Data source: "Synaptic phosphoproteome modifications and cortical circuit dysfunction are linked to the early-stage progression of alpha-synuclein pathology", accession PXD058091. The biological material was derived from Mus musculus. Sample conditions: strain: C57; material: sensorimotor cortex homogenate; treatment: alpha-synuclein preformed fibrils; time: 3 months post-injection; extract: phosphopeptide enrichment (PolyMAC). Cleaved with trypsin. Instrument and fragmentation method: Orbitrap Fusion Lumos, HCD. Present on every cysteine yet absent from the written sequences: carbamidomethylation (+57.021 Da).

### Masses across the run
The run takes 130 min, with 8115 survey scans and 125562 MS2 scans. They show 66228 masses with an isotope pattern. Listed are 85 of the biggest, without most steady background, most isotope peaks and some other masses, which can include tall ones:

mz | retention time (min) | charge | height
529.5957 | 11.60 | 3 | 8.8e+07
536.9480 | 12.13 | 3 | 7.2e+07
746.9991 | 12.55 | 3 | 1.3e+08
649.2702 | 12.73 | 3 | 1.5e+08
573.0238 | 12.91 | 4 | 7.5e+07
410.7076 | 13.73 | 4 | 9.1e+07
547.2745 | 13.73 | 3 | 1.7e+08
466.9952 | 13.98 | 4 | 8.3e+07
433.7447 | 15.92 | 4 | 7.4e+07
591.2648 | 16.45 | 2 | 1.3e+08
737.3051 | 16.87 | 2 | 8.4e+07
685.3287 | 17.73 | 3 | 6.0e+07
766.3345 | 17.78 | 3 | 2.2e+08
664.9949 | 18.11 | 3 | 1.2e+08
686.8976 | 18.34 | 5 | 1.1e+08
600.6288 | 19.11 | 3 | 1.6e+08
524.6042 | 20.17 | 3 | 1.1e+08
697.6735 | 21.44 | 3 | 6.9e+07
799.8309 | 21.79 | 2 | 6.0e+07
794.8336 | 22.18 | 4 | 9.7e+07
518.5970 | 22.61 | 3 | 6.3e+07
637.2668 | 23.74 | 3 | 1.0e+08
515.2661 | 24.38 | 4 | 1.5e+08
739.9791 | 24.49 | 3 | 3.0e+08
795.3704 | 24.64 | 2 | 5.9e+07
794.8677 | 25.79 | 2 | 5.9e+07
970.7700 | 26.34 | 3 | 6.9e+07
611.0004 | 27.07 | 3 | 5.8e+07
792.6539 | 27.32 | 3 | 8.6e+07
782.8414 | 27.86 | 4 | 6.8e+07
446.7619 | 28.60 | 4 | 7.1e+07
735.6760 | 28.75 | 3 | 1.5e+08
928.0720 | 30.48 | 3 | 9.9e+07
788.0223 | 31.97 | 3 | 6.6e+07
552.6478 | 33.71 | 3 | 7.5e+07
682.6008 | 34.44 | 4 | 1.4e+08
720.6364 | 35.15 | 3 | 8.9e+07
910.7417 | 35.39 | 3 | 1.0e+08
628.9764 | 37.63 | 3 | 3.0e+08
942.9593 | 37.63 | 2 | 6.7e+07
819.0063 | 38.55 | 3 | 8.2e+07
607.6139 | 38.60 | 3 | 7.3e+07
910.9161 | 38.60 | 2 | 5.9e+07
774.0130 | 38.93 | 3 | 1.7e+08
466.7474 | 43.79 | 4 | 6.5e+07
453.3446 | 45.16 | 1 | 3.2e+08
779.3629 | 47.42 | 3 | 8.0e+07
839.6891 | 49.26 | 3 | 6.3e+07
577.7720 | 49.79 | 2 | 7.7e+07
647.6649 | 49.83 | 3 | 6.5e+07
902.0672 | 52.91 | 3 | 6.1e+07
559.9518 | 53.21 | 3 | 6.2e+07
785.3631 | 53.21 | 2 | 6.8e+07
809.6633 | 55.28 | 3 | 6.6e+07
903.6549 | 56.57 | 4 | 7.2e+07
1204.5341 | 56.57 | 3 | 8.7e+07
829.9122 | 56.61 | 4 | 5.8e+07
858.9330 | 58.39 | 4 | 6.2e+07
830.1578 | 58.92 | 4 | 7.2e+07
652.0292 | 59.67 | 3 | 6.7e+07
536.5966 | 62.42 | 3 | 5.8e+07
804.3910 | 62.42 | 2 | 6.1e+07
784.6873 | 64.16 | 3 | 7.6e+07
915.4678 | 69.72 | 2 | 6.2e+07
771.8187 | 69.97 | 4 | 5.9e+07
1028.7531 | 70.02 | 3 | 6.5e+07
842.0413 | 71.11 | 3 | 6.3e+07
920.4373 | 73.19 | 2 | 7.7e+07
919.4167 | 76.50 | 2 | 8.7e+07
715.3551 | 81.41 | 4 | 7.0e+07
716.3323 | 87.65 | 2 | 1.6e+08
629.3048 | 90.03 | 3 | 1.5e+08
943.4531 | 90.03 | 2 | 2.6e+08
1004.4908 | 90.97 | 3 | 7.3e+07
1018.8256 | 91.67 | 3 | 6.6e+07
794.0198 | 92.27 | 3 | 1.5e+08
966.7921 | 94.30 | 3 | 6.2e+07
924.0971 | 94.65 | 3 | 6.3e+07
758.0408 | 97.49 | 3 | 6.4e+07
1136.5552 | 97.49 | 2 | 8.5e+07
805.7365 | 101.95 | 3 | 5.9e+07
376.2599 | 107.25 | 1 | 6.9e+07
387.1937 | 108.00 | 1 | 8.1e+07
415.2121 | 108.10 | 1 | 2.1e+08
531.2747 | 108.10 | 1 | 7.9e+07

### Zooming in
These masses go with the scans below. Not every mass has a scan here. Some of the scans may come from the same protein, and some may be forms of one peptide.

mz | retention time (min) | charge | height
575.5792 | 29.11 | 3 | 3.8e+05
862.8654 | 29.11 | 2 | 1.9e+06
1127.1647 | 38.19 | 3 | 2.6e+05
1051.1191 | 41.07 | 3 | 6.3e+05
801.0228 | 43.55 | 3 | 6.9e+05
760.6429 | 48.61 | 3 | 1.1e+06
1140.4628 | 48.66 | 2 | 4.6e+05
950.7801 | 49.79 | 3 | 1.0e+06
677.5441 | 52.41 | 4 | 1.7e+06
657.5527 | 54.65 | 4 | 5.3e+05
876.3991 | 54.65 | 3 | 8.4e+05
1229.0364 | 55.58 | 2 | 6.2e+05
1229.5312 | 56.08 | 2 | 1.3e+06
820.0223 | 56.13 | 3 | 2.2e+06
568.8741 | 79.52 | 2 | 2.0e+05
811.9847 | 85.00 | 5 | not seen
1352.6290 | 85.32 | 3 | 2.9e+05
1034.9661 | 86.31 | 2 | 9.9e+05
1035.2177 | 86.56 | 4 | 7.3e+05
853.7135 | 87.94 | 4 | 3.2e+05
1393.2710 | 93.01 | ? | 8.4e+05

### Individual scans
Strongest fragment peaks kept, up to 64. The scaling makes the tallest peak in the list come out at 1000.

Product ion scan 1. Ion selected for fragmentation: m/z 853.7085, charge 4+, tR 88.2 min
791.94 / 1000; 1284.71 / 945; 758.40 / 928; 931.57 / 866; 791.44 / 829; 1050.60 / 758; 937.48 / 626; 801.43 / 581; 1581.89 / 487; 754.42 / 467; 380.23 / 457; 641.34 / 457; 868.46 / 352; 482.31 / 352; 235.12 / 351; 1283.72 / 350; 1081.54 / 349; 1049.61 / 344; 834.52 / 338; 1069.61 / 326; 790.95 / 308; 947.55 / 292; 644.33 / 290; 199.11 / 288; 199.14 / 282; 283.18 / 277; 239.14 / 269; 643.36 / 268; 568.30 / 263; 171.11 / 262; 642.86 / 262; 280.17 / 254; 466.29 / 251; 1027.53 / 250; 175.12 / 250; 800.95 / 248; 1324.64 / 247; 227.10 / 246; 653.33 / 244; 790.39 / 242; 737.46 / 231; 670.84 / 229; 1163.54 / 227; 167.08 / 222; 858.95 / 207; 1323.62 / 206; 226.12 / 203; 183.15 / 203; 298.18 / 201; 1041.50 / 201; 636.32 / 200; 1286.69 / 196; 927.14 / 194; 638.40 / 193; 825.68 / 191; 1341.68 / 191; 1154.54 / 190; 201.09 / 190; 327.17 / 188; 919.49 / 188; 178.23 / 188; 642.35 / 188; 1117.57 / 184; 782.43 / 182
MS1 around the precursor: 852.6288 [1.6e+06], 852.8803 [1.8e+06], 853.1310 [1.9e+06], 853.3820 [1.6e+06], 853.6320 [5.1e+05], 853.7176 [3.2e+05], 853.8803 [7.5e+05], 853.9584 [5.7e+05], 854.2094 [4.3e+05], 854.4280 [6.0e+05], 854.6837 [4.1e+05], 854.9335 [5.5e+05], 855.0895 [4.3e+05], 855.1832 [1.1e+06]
Identified fragments: 638.40 y6, 1049.61 y10, 1283.72 y12, 790.95 y15^2, 641.34 b5, 754.42 b6, 868.46 b7, 782.43 y15-NH3^2, 937.48 b8-H3PO4, 568.30 b10-H3PO4^2
Matches:
- NIRQEINS[Phospho]PTSTVVVIPSIPHPSLNHGLLAK - 85%
From: Neurobeachin (Nbea, Q9EPN1)

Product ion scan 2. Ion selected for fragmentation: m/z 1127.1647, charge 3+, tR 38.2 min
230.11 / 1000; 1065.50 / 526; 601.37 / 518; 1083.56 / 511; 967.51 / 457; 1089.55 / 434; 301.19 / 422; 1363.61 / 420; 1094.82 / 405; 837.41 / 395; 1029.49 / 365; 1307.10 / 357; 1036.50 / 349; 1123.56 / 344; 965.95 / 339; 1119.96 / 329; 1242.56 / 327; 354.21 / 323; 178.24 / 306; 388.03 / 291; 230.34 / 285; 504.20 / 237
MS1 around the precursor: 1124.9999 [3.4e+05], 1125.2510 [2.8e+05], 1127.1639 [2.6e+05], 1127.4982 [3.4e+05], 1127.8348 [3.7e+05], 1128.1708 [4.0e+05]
Identified fragments: 601.37 y5, 301.19 y5^2, 1065.50 y9, 230.11 b3, 837.41 b8, 1036.50 b10, 967.51 y9-H3PO4, 1363.61 b13-H2O, 354.21 internal-PQK
Matches:
- SAAVLEEHAQEDTAQETHLSS[Phospho]PAES[Phospho]PQKTK - 55%
From: Ankyrin repeat and sterile alpha motif domain-containing protein 1B (Anks1b, Q8BIZ1), if the peptide is right

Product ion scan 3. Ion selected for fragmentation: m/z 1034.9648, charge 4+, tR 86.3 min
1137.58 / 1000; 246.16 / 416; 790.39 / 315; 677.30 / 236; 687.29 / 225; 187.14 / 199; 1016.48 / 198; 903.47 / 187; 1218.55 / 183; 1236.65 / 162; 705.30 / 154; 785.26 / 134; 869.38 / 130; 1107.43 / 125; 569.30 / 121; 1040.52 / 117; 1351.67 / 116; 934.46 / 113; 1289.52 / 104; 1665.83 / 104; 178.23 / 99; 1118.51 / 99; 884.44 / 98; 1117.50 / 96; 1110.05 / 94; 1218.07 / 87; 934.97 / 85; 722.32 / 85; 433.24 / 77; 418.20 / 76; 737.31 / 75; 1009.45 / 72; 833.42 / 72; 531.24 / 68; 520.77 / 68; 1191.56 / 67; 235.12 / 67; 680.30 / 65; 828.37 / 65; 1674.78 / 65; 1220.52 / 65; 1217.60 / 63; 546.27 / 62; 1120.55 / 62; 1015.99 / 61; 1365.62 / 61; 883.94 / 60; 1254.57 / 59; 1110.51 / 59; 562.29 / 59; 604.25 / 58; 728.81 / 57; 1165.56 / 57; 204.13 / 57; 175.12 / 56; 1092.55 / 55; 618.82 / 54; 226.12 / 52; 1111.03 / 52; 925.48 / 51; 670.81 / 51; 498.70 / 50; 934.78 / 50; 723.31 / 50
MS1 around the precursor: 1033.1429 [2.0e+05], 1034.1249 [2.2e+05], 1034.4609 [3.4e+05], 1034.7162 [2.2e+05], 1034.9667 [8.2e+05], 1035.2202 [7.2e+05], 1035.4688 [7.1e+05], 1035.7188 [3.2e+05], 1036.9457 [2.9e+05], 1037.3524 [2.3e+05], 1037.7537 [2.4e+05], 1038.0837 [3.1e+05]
Identified fragments: 175.12 y1, 246.16 y2, 418.20 y4, 546.27 y5, 677.30 y6, 790.39 y7, 903.47 y8, 1040.52 y9, 520.77 y9^2, 1137.58 y10, 569.30 y10^2, 1236.65 y11, 618.82 y11^2, 1351.67 y12, 1665.83 y16, 833.42 y16^2, 883.94 y17^2, 934.46 y18^2, 1015.99 y19^2, 1110.05 y21^2, 1217.60 y23^2, 1120.55 y10-NH3, 925.48 y18-H2O^2, 1165.56 y22-NH3^2, 604.25 b6-H3PO4, 705.30 b7-H3PO4, 785.26 b7-H2O, 1107.43 b10-H2O, 1220.52 b11-H2O, 226.12 internal-PQ, 235.12 internal-PH, 884.44 y17^2 iso1
Matches:
- EPS[Phospho]GNHTPPQLS[Phospho]PSLSQSTYTTGGSLDVPHIIMQGDAR via the M+1 peak - 35%
- EPSGNHT[Phospho]PPQLS[Phospho]PSLSQSTYTTGGSLDVPHIIMQGDAR via the M+1 peak - 20%
- EPS[Phospho]GNHT[Phospho]PPQLSPSLSQSTYTTGGSLDVPHIIMQGDAR via the M+1 peak - 15%
- EPSGNHTPPQLS[Phospho]PS[Phospho]LSQSTYTTGGSLDVPHIIMQGDAR via the M+1 peak - 5%
These differ only in where the modification sits.
From: Ankyrin repeat and sterile alpha motif domain-containing protein 1B (Anks1b, Q8BIZ1), if the peptide is right

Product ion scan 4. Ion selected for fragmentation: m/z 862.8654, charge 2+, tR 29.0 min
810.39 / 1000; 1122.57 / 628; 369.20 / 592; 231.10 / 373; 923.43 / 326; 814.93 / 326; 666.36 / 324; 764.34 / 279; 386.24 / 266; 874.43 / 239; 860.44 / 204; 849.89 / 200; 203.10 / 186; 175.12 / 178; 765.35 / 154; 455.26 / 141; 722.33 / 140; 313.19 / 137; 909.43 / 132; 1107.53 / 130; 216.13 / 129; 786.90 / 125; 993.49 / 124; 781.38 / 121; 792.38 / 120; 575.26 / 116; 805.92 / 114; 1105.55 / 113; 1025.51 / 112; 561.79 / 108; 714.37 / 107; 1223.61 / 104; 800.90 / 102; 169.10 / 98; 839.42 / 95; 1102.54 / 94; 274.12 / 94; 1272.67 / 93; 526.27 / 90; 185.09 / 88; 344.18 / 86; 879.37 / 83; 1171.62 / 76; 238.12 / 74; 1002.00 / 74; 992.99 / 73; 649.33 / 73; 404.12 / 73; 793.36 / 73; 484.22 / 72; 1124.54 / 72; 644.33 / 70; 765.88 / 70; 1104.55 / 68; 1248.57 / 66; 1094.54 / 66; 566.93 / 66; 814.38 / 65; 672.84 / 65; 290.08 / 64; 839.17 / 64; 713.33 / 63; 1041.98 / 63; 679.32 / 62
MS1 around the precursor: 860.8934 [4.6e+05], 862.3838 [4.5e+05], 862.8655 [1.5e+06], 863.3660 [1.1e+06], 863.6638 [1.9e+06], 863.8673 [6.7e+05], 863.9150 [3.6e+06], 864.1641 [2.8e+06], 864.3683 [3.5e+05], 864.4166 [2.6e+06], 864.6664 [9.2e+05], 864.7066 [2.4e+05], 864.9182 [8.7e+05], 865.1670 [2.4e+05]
Identified fragments: 386.24 y4, 764.34 y7, 879.37 y8, 231.10 b2, 344.18 b3, 455.26 y5-H3PO4, 666.36 y7-H3PO4, 781.38 y8-H3PO4, 203.10 a2
Matches:
- TELCENVDPNS[Phospho]PAAK - 90%
From: Metabotropic glutamate receptor 7 (Grm7, Q68ED2)

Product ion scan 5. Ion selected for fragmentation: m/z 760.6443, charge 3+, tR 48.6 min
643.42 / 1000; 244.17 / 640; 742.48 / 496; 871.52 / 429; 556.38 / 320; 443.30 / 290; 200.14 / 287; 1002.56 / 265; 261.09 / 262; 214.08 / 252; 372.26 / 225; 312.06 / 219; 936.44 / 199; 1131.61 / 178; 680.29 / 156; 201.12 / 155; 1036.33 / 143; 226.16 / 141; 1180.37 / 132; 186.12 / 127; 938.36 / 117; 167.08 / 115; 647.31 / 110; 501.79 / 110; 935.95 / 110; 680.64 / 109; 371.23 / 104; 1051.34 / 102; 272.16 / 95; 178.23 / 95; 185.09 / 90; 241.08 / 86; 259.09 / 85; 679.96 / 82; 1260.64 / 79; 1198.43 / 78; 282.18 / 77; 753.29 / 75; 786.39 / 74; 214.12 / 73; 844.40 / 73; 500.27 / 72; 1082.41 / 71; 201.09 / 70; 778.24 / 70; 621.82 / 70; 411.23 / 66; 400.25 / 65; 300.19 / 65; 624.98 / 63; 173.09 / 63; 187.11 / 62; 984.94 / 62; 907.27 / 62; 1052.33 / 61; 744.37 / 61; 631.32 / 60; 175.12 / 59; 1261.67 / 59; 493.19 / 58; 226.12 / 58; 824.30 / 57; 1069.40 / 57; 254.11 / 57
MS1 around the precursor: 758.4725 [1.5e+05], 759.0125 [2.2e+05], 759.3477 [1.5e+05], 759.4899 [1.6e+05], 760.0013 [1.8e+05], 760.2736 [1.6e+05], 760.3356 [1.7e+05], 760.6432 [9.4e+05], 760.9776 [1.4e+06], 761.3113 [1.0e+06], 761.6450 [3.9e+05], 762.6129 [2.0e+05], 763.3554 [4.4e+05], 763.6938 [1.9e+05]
Identified fragments: 244.17 y2, 372.26 y3, 443.30 y4, 556.38 y5, 643.42 y6, 742.48 y7, 871.52 y8, 1002.56 y9, 501.79 y9^2, 1131.61 y10, 1260.64 y11, 984.94 y18^2, 312.06 b3, 226.16 y2-H2O, 621.82 y11-H2O^2, 786.39 y15-H3PO4^2, 935.95 y18-H3PO4^2, 214.08 b3-H3PO4, 1051.34 b11-H3PO4, 1180.37 b12-H3PO4, 167.08 internal-PS-H2O, 173.09 internal-AE-CO, 185.09 internal-PS, 187.11 internal-VS, 200.14 internal-AK, 201.09 internal-AE, 201.12 internal-SL, 241.08 internal-EE-H2O, 259.09 internal-EE, 261.09 internal-EM, 272.16 internal-SLA, 282.18 internal-VSL-H2O, 300.19 internal-VSL, 371.23 internal-VSLA
Matches:
- SGS[Phospho]PSDNS[Phospho]GAEEMEVSLAKPK - 80%
- S[Phospho]GSPSDNS[Phospho]GAEEMEVSLAKPK - 10%
- SGS[Phospho]PS[Phospho]DNSGAEEMEVSLAKPK - 5%
These differ only in where the modification sits.
From: RAC-alpha serine/threonine-protein kinase (Akt1, P31750)

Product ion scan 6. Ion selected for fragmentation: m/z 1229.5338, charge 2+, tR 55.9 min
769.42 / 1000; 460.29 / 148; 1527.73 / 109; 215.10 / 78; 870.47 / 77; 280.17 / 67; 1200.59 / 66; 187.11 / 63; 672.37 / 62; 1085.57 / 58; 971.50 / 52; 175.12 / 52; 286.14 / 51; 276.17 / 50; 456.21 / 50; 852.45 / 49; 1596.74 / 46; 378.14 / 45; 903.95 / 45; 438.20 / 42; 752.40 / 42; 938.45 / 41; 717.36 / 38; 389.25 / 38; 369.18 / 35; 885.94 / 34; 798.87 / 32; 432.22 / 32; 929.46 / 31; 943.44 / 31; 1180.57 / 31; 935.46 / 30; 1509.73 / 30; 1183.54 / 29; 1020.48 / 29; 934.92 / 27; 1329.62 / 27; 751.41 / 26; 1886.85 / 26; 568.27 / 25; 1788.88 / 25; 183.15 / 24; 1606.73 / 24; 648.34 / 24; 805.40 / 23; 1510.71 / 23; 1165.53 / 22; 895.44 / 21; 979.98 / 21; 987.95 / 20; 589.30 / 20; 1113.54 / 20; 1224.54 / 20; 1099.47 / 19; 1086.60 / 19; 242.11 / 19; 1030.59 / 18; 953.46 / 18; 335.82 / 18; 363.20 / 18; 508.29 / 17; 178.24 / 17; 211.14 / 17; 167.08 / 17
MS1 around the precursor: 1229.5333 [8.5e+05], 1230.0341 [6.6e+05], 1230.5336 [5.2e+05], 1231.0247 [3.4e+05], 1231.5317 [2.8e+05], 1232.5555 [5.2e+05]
Identified fragments: 175.12 y1, 276.17 y2, 389.25 y3, 460.29 y4, 672.37 y6, 769.42 y7, 870.47 y8, 1085.57 y10, 1200.59 y11, 1329.62 y12, 215.10 b2, 286.14 b3, 751.41 y7-H2O, 752.40 y7-NH3, 852.45 y8-H2O, 1183.54 y11-NH3, 1509.73 y14-H3PO4, 1596.74 y15-H3PO4, 798.87 y15-H3PO4^2, 1886.85 y17-H2O, 903.95 y17-H3PO4^2, 987.95 y18-NH3^2, 369.18 b4-H3PO4, 456.21 b5-H3PO4, 187.11 a2, 183.15 internal-PI-CO, 211.14 internal-PI
Matches:
- DVAT[Phospho]SPISPT[Phospho]EN[Deamidated]NTTPPDALTR - 85%
From: non-specific serine/threonine protein kinase (Pak1, G5E884)

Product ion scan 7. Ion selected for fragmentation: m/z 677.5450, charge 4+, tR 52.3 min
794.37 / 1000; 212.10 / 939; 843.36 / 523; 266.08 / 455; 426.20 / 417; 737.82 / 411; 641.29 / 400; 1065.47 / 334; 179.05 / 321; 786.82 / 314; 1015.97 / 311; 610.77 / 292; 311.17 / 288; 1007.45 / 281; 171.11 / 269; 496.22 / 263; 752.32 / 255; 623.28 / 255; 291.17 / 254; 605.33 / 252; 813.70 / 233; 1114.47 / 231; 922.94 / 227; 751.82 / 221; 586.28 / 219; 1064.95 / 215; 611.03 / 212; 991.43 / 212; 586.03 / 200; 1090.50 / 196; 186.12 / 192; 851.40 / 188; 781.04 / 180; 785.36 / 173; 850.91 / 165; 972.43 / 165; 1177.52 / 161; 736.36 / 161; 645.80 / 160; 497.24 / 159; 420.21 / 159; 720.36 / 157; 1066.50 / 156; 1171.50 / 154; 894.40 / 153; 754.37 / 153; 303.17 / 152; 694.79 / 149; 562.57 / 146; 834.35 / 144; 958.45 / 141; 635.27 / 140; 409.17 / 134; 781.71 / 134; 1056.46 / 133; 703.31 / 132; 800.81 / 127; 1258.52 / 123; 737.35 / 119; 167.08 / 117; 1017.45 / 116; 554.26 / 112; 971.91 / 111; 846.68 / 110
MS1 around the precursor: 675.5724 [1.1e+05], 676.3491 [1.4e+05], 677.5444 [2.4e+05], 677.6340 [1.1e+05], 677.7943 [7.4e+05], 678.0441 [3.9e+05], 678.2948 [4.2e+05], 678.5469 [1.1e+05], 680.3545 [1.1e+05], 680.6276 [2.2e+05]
Identified fragments: 291.17 y3, 420.21 y4, 605.33 y6, 303.17 y6^2, 720.36 y7, 694.79 y12^2, 171.11 b2, 186.12 y2-H2O, 703.31 y7-NH3, 635.27 y11-H2O^2, 645.80 y12-H3PO4^2, 786.82 y14-H3PO4^2, 843.36 y15-H3PO4^2, 971.91 y18-H3PO4^2, 1007.45 y19-H3PO4^2, 1064.95 y20-H3PO4^2, 1114.47 y21-H3PO4^2, 1171.50 y22-H3PO4^2, 794.37 b9-NH3, 311.17 internal-VPN, 426.20 internal-PNVD, 497.24 internal-PNVDA, 554.26 internal-PNVDAG
Matches:
- AVPNVDAGSIIS[Phospho]DTERS[Phospho]DDGKESGK - 65%
- AVPNVDAGSIIS[Phospho]DT[Phospho]ERSDDGKESGK - 30%
These differ only in where the modification sits.
From: Neurobeachin (Nbea, Q9EPN1)

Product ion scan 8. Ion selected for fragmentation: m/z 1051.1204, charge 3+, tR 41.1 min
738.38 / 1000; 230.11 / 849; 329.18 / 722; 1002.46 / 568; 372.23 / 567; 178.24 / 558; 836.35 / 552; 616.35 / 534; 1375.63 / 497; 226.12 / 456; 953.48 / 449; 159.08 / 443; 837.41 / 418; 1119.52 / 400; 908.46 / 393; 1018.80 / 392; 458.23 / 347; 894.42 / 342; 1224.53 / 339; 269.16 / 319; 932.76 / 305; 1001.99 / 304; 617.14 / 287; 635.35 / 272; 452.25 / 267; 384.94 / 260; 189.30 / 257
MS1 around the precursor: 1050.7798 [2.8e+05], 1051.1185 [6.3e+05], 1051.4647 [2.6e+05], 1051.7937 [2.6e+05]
Identified fragments: 372.23 y3, 836.35 y7, 159.08 b2, 230.11 b3, 329.18 b4, 837.41 b8, 908.46 b9, 738.38 y7-H3PO4, 226.12 internal-PQ
Matches:
- SAAVLEEHAQEDTAQETHLSS[Phospho]PAES[Phospho]PQK via the M+1 peak - 65%
- SAAVLEEHAQEDTAQETHLS[Phospho]SPAES[Phospho]PQK via the M+1 peak - 15%
- SAAVLEEHAQEDTAQET[Phospho]HLSSPAES[Phospho]PQK via the M+1 peak - 5%
These differ only in where the modification sits.
From: Ankyrin repeat and sterile alpha motif domain-containing protein 1B (Anks1b, Q8BIZ1)

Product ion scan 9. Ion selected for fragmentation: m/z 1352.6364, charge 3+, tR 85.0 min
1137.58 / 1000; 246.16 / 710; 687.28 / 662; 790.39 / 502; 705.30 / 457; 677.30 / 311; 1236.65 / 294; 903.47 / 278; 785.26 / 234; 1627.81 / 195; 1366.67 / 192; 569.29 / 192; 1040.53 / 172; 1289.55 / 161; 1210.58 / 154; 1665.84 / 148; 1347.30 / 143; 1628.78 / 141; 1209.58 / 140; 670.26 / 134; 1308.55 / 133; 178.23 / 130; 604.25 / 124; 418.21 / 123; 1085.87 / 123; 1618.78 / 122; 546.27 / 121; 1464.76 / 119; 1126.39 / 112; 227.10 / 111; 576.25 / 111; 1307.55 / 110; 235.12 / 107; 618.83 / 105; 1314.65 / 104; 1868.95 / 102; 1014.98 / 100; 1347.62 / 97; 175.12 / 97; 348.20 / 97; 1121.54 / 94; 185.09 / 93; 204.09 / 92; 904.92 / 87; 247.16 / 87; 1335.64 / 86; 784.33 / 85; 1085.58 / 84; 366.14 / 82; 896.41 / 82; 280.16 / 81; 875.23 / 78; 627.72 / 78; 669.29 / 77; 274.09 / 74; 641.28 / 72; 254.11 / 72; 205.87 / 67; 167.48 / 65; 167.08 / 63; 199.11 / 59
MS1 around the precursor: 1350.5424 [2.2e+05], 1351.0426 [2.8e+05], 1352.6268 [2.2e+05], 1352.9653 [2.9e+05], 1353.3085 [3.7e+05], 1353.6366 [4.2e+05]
Identified fragments: 175.12 y1, 246.16 y2, 418.21 y4, 546.27 y5, 677.30 y6, 790.39 y7, 903.47 y8, 1040.53 y9, 1137.58 y10, 569.29 y10^2, 1236.65 y11, 618.83 y11^2, 1464.76 y13, 1665.84 y16, 227.10 b2, 604.25 b6-H3PO4, 705.30 b7-H3PO4, 785.26 b7-H2O, 1307.55 b12-H2O, 199.11 a2, 185.09 internal-SP, 235.12 internal-PH, 348.20 internal-PHI, 1308.55 b12-H2O iso1
Matches:
- EPS[Phospho]GNHTPPQLSPSLSQSTYTTGGSLDVPHIIMQGDAR - 45%
- EPSGNHT[Phospho]PPQLSPSLSQSTYTTGGSLDVPHIIMQGDAR - 35%
- EPSGNHTPPQLS[Phospho]PSLSQSTYTTGGSLDVPHIIMQGDAR - 5%
These differ only in where the modification sits.
From: Ankyrin repeat and sterile alpha motif domain-containing protein 1B (Anks1b, Q8BIZ1)

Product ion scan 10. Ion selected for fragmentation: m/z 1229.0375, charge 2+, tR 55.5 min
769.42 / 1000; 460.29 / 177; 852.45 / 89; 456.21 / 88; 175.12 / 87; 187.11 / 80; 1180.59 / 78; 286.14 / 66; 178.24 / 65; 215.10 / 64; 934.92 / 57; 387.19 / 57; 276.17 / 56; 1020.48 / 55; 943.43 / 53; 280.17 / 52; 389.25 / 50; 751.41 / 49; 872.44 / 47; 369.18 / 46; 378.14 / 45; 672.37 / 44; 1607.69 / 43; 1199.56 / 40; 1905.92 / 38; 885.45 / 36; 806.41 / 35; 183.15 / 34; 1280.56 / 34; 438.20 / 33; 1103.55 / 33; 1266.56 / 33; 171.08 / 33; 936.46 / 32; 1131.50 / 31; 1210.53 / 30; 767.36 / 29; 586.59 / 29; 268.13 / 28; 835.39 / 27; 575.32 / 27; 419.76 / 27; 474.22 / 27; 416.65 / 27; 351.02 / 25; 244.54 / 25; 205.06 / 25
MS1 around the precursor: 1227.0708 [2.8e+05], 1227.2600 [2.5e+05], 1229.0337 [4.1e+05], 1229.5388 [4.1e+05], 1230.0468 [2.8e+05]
Against scan 6, the neutral mass is about 0.99 Da lighter. Shared peaks include scan 6's b2, b3, y1, y2, y3, y4, y6 and y7.
Identified fragments: 175.12 y1, 276.17 y2, 389.25 y3, 460.29 y4, 672.37 y6, 769.42 y7, 215.10 b2, 286.14 b3, 387.19 b4, 474.22 b5, 751.41 y7-H2O, 852.45 y8-H3PO4, 943.43 y17-H3PO4^2, 268.13 b3-H2O, 369.18 b4-H2O, 456.21 b5-H2O, 187.11 a2, 378.14 internal-PIS[Phospho]
Matches:
- DVATSPIS[Phospho]PTENNTT[Phospho]PPDALTR - 80%
- DVATSPISPT[Phospho]ENNTT[Phospho]PPDALTR - 5%
These differ only in where the modification sits.
From: non-specific serine/threonine protein kinase (Pak1, G5E884)

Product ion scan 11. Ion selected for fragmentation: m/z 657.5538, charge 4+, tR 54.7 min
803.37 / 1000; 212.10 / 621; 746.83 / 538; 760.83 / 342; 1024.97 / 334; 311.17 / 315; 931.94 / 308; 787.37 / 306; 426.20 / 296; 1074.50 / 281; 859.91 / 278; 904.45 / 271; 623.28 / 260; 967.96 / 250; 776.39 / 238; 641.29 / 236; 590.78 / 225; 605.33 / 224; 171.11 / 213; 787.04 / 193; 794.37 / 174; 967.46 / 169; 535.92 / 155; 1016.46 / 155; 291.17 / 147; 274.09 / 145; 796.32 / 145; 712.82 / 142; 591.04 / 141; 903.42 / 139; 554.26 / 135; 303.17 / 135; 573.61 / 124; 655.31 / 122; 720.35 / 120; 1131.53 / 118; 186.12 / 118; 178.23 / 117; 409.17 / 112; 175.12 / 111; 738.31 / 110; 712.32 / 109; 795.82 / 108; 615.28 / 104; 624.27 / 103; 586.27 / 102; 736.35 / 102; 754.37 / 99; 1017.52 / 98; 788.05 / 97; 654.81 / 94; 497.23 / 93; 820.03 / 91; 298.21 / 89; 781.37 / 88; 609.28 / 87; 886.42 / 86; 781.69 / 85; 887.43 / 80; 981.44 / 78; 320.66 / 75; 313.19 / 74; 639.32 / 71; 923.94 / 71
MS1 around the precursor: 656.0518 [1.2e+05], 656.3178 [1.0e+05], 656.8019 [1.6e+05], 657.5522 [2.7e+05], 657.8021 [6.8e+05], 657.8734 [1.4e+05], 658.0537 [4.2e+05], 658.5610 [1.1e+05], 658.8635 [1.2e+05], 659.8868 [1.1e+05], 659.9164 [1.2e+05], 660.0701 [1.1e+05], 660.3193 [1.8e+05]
Identified fragments: 291.17 y3, 605.33 y6, 303.17 y6^2, 720.35 y7, 654.81 y12^2, 712.32 y13^2, 795.82 y14^2, 1016.46 y19^2, 171.11 b2, 186.12 y2-H2O, 746.83 y14-H3PO4^2, 803.37 y15-H3PO4^2, 859.91 y16-H3PO4^2, 903.42 y17-H3PO4^2, 931.94 y18-H3PO4^2, 967.46 y19-H3PO4^2, 1024.97 y20-H3PO4^2, 1074.50 y21-H3PO4^2, 1131.53 y22-H3PO4^2, 794.37 b9-NH3, 311.17 internal-VPN, 426.20 internal-PNVD, 497.23 internal-PNVDA, 554.26 internal-PNVDAG, 655.31 y12^2 iso1, 712.82 y13^2 iso1, 796.32 y14^2 iso1, 967.96 y19-H3PO4^2 iso1
Matches:
- AVPNVDAGSIIS[Phospho]DTERSDDGKESGK - 98%
From: Neurobeachin (Nbea, Q9EPN1)

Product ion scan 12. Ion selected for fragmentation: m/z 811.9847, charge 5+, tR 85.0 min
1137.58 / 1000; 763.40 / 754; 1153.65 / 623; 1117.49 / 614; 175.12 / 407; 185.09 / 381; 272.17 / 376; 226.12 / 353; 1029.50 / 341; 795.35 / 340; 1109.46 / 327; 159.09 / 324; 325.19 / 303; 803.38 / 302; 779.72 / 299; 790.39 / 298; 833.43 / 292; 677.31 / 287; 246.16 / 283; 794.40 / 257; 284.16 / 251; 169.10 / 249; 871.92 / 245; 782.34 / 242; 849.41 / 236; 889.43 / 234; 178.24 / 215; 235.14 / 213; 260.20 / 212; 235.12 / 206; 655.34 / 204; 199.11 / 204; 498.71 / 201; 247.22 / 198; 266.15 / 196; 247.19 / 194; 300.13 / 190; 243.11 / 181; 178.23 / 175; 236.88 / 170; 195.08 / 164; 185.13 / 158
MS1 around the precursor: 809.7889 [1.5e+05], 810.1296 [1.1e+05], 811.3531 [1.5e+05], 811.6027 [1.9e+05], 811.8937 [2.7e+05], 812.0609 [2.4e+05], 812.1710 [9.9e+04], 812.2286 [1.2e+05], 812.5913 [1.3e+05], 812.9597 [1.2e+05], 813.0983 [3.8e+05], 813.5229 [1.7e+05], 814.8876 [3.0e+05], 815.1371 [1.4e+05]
Identified fragments: 175.12 y1, 246.16 y2, 677.31 y6, 790.39 y7, 1137.58 y10, 833.43 y16^2, 199.11 a2
Matches:
- EPSGNHT[Phospho]PPQLSPSLSQSTYTTGGSLDVPHIIMQGDAR - 20%
- EPSGNHTPPQLS[Phospho]PSLSQSTYTTGGSLDVPHIIMQGDAR - 15%
- EPSGNHTPPQLSPSLSQSTY[Phospho]TTGGSLDVPHIIMQGDAR - 10%
- EPS[Phospho]GNHTPPQLSPSLSQSTYTTGGSLDVPHIIMQGDAR - 5%
These differ only in where the modification sits.
From: Ankyrin repeat and sterile alpha motif domain-containing protein 1B (Anks1b, Q8BIZ1), if the peptide is right

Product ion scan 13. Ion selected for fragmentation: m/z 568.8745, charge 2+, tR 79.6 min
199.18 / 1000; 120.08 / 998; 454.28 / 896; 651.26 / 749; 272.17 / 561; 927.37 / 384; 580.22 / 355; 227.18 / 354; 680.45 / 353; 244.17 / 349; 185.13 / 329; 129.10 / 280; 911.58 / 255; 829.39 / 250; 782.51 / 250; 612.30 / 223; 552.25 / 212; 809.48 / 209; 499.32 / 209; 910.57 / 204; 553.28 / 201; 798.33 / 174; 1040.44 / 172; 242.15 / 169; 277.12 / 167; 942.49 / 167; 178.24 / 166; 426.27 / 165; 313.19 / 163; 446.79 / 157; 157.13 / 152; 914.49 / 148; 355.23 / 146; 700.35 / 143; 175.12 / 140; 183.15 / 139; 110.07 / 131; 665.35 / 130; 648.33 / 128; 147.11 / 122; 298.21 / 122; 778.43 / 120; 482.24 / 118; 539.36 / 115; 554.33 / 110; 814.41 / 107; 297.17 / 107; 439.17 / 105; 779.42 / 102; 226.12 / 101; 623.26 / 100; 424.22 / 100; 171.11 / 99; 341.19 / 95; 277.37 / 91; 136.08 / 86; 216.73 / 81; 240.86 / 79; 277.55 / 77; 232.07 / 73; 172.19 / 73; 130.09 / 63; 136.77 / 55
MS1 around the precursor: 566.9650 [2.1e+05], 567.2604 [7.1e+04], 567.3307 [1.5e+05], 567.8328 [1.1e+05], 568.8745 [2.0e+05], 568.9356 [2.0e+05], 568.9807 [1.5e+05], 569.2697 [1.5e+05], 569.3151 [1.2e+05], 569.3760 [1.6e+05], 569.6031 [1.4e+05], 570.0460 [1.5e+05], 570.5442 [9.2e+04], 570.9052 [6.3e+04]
Identified fragments: 147.11 y1, 244.17 y2, 782.51 y7, 910.57 y8, 227.18 b2, 355.23 b3, 426.27 b4, 539.36 b5, 129.10 y1-H2O, 130.09 y1-NH3, 199.18 a2, 313.19 internal-LQA
Matches:
- ILQAIQLLPK - 99%
From: Ankyrin repeat and sterile alpha motif domain-containing protein 1B (Anks1b, Q8BIZ1)

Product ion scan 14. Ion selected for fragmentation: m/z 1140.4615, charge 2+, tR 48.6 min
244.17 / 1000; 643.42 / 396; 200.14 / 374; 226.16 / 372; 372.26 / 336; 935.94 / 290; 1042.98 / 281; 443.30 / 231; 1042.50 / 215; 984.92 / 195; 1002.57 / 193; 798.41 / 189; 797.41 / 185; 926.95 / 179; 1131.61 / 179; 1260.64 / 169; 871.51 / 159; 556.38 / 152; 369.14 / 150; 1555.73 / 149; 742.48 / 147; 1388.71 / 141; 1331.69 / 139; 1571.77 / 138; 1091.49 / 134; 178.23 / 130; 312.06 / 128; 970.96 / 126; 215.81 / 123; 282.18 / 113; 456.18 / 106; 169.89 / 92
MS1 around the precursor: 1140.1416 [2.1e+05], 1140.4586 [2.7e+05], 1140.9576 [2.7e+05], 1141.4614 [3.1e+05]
Identified fragments: 244.17 y2, 372.26 y3, 443.30 y4, 556.38 y5, 643.42 y6, 742.48 y7, 871.51 y8, 1002.57 y9, 1131.61 y10, 1260.64 y11, 1331.69 y12, 1388.71 y13, 1555.73 y14, 984.92 y18^2, 312.06 b3, 226.16 y2-H2O, 1571.77 y15-H3PO4, 935.94 y18-H3PO4^2, 1091.49 precursor-H3PO4^2, 200.14 internal-AK
Matches:
- SGS[Phospho]PSDNS[Phospho]GAEEMEVSLAKPK - 65%
- SGS[Phospho]PS[Phospho]DNSGAEEMEVSLAKPK - 30%
These differ only in where the modification sits.
From: RAC-alpha serine/threonine-protein kinase (Akt1, P31750)

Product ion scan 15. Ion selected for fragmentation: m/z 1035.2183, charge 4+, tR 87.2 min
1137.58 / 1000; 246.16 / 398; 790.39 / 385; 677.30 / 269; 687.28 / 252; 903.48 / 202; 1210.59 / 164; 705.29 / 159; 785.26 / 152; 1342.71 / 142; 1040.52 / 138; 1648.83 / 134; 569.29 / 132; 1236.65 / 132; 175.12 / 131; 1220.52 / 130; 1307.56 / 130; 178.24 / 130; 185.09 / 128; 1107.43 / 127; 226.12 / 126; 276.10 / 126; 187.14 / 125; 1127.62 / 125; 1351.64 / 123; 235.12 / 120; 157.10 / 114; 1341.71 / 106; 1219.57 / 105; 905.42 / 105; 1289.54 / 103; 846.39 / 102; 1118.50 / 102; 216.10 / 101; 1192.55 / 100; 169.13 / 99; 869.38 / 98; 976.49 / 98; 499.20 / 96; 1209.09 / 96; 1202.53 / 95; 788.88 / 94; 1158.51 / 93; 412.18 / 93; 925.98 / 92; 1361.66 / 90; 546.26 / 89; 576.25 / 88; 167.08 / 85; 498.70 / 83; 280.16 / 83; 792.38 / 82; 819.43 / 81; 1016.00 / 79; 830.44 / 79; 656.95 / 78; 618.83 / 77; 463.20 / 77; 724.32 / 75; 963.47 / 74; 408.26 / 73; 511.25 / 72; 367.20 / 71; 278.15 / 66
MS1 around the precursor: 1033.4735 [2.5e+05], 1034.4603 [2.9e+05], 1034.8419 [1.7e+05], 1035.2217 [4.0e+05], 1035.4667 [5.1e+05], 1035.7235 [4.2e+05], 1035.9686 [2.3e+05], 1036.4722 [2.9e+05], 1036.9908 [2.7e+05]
Identified fragments: 175.12 y1, 246.16 y2, 546.26 y5, 677.30 y6, 790.39 y7, 903.48 y8, 1040.52 y9, 1137.58 y10, 569.29 y10^2, 1236.65 y11, 618.83 y11^2, 1016.00 y19^2, 499.20 b9^2, 1648.83 y16-NH3, 1209.09 y23-NH3^2, 705.29 b7-H3PO4, 785.26 b7-H2O, 1107.43 b10-H2O, 1220.52 b11-H2O, 846.39 b16-H3PO4^2, 157.10 internal-PS-CO, 167.08 internal-PS-H2O, 185.09 internal-PS, 216.10 internal-SQ, 226.12 internal-PQ, 235.12 internal-PH
Matches:
- EPS[Phospho]GNHTPPQLS[Phospho]PSLSQSTYTTGGSLDVPHIIMQGDAR via the M+2 peak - 20%
- EPSGNHT[Phospho]PPQLS[Phospho]PSLSQSTYTTGGSLDVPHIIMQGDAR via the M+2 peak - 15%
- EPS[Phospho]GNHT[Phospho]PPQLSPSLSQSTYTTGGSLDVPHIIMQGDAR via the M+2 peak - 10%
- EPS[Phospho]GNHTPPQLSPS[Phospho]LSQSTYTTGGSLDVPHIIMQGDAR via the M+2 peak - 5%
These differ only in where the modification sits.
From: Ankyrin repeat and sterile alpha motif domain-containing protein 1B (Anks1b, Q8BIZ1), if the peptide is right

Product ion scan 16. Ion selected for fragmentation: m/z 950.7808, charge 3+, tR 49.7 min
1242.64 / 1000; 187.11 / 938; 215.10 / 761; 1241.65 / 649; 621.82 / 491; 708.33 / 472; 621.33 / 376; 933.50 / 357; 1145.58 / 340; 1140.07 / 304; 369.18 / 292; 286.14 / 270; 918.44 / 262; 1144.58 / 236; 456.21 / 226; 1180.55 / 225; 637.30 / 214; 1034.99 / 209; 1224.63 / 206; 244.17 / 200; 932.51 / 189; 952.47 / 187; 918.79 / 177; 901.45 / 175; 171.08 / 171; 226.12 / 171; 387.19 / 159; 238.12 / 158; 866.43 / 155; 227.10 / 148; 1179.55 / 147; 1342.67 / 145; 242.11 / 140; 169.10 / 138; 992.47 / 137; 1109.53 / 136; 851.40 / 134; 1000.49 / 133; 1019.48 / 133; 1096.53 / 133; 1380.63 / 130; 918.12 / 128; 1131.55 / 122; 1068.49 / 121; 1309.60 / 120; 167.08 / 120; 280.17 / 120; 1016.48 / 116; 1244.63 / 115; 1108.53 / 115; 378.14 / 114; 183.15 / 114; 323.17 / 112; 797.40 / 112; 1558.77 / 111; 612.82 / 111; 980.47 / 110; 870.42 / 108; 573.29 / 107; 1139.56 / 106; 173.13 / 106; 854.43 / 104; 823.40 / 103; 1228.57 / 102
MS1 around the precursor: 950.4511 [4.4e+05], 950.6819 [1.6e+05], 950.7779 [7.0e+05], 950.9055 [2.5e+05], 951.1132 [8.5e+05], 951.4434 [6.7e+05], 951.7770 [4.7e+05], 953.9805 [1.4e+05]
Identified fragments: 932.51 y8, 1144.58 y10, 1241.65 y11, 621.33 y11^2, 1342.67 y12, 215.10 b2, 286.14 b3, 387.19 b4, 1224.63 y11-NH3, 612.82 y11-NH3^2, 1139.56 y21-H3PO4^2, 1179.55 y21-H2O^2, 1309.60 y24-NH3^2, 369.18 b4-H2O, 456.21 b5-H2O, 1228.57 b23-NH3^2, 187.11 a2, 378.14 internal-PIS[Phospho], 621.82 y11^2 iso1, 1140.07 y21-H3PO4^2 iso1, 1145.58 y10 iso1
Matches:
- DVATSPIS[Phospho]PTENNTTPPDALTRNTEK via the M+1 peak - 65%
- DVATSPISPT[Phospho]ENNTTPPDALTRNTEK via the M+1 peak - 10%
- DVATSPISPTENNT[Phospho]TPPDALTRNTEK via the M+1 peak - 5%
- DVATS[Phospho]PISPTENNTTPPDALTRNTEK via the M+1 peak - 5%
These differ only in where the modification sits.
From: non-specific serine/threonine protein kinase (Pak1, G5E884), if the peptide is right

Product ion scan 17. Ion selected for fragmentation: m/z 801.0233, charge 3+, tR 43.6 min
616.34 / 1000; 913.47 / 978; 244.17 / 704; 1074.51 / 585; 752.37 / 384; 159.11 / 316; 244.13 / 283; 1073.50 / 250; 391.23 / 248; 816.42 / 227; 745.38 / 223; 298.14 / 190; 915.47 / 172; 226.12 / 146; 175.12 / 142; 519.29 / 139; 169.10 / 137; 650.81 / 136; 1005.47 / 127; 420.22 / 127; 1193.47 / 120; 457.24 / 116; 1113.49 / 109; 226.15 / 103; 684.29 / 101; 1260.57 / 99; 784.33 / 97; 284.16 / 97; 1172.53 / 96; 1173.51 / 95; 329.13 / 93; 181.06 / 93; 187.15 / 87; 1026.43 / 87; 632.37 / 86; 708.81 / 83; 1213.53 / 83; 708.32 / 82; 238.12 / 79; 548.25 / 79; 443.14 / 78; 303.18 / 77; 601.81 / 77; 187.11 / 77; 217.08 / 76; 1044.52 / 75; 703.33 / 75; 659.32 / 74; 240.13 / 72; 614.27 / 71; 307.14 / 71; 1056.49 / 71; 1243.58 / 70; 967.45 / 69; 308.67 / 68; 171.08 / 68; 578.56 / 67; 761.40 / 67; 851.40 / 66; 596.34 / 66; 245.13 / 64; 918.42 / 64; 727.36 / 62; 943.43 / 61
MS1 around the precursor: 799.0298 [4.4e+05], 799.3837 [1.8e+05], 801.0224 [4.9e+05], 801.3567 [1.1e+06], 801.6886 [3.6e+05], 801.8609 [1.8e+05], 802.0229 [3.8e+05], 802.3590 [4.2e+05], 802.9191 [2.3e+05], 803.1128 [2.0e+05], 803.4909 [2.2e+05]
Identified fragments: 175.12 y1, 420.22 y4, 519.29 y5, 616.34 y6, 308.67 y6^2, 745.38 y7, 816.42 y8, 913.47 y9, 457.24 y9^2, 1073.50 y10, 217.08 b2, 727.36 y7-H2O, 284.16 internal-PVS, 298.14 internal-PAE, 329.13 internal-CPA
Matches:
- ESGPGS[Phospho]PAHIESVCPAEPVSASR - 65%
- ESGPGSPAHIES[Phospho]VCPAEPVSASR - 20%
These differ only in where the modification sits.
From: Histone-lysine N-methyltransferase 2A (Kmt2a, P55200)

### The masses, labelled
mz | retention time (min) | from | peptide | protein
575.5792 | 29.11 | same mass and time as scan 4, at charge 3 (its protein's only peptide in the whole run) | TELCENVDPNS[Phospho]PAAK | Grm7 (rests on one peptide)
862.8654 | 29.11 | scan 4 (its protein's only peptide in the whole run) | TELCENVDPNS[Phospho]PAAK | Grm7 (rests on one peptide)
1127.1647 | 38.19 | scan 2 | SAAVLEEHAQEDTAQETHLSS[Phospho]PAES[Phospho]PQKTK (uncertain) | Anks1b, if the peptide is right
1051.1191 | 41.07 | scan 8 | SAAVLEEHAQEDTAQETHLSS[Phospho]PAES[Phospho]PQK via the M+1 peak (site uncertain) | Anks1b
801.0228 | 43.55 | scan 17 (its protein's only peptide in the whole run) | ESGPGS[Phospho]PAHIESVCPAEPVSASR (site uncertain) | Kmt2a (rests on one peptide)
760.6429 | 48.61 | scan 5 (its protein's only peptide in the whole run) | SGS[Phospho]PSDNS[Phospho]GAEEMEVSLAKPK (site uncertain) | Akt1 (rests on one peptide)
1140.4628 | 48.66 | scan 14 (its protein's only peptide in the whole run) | SGS[Phospho]PSDNS[Phospho]GAEEMEVSLAKPK (site uncertain) | Akt1 (rests on one peptide)
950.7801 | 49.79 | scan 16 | DVATSPIS[Phospho]PTENNTTPPDALTRNTEK via the M+1 peak (uncertain) | Pak1, if the peptide is right
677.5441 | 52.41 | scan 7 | AVPNVDAGSIIS[Phospho]DTERS[Phospho]DDGKESGK (site uncertain) | Nbea
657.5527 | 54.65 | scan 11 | AVPNVDAGSIIS[Phospho]DTERSDDGKESGK | Nbea
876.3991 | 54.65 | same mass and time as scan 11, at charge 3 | AVPNVDAGSIIS[Phospho]DTERSDDGKESGK | Nbea
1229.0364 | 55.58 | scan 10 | DVATSPIS[Phospho]PTENNTT[Phospho]PPDALTR (site uncertain) | Pak1
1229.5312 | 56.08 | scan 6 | DVAT[Phospho]SPISPT[Phospho]EN[Deamidated]NTTPPDALTR | Pak1
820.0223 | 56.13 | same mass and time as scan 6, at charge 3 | DVAT[Phospho]SPISPT[Phospho]EN[Deamidated]NTTPPDALTR | Pak1
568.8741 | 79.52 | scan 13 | ILQAIQLLPK | Anks1b
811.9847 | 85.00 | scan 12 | EPSGNHT[Phospho]PPQLSPSLSQSTYTTGGSLDVPHIIMQGDAR (only a guess) | Anks1b, if the peptide is right
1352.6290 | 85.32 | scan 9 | EPS[Phospho]GNHTPPQLSPSLSQSTYTTGGSLDVPHIIMQGDAR (site uncertain) | Anks1b
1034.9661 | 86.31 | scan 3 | EPS[Phospho]GNHTPPQLS[Phospho]PSLSQSTYTTGGSLDVPHIIMQGDAR via the M+1 peak (only a guess) | Anks1b, if the peptide is right
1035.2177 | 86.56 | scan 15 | EPS[Phospho]GNHTPPQLS[Phospho]PSLSQSTYTTGGSLDVPHIIMQGDAR via the M+2 peak (only a guess) | Anks1b, if the peptide is right
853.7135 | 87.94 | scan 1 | NIRQEINS[Phospho]PTSTVVVIPSIPHPSLNHGLLAK | Nbea
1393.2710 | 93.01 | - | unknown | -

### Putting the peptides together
- Scans 1, 7 and 11: 2 peptides of Neurobeachin (Nbea, Q9EPN1). These scans cover residues 1241-1265 and 1589-1619 of its 2936 residues.
- Scans 8, 9 and 13: 3 peptides of Ankyrin repeat and sterile alpha motif domain-containing protein 1B (Anks1b, Q8BIZ1). These scans cover residues 291-318, 865-874 and 962-999 of its 1259 residues. Scans 2, 3, 12 and 15 may belong here too.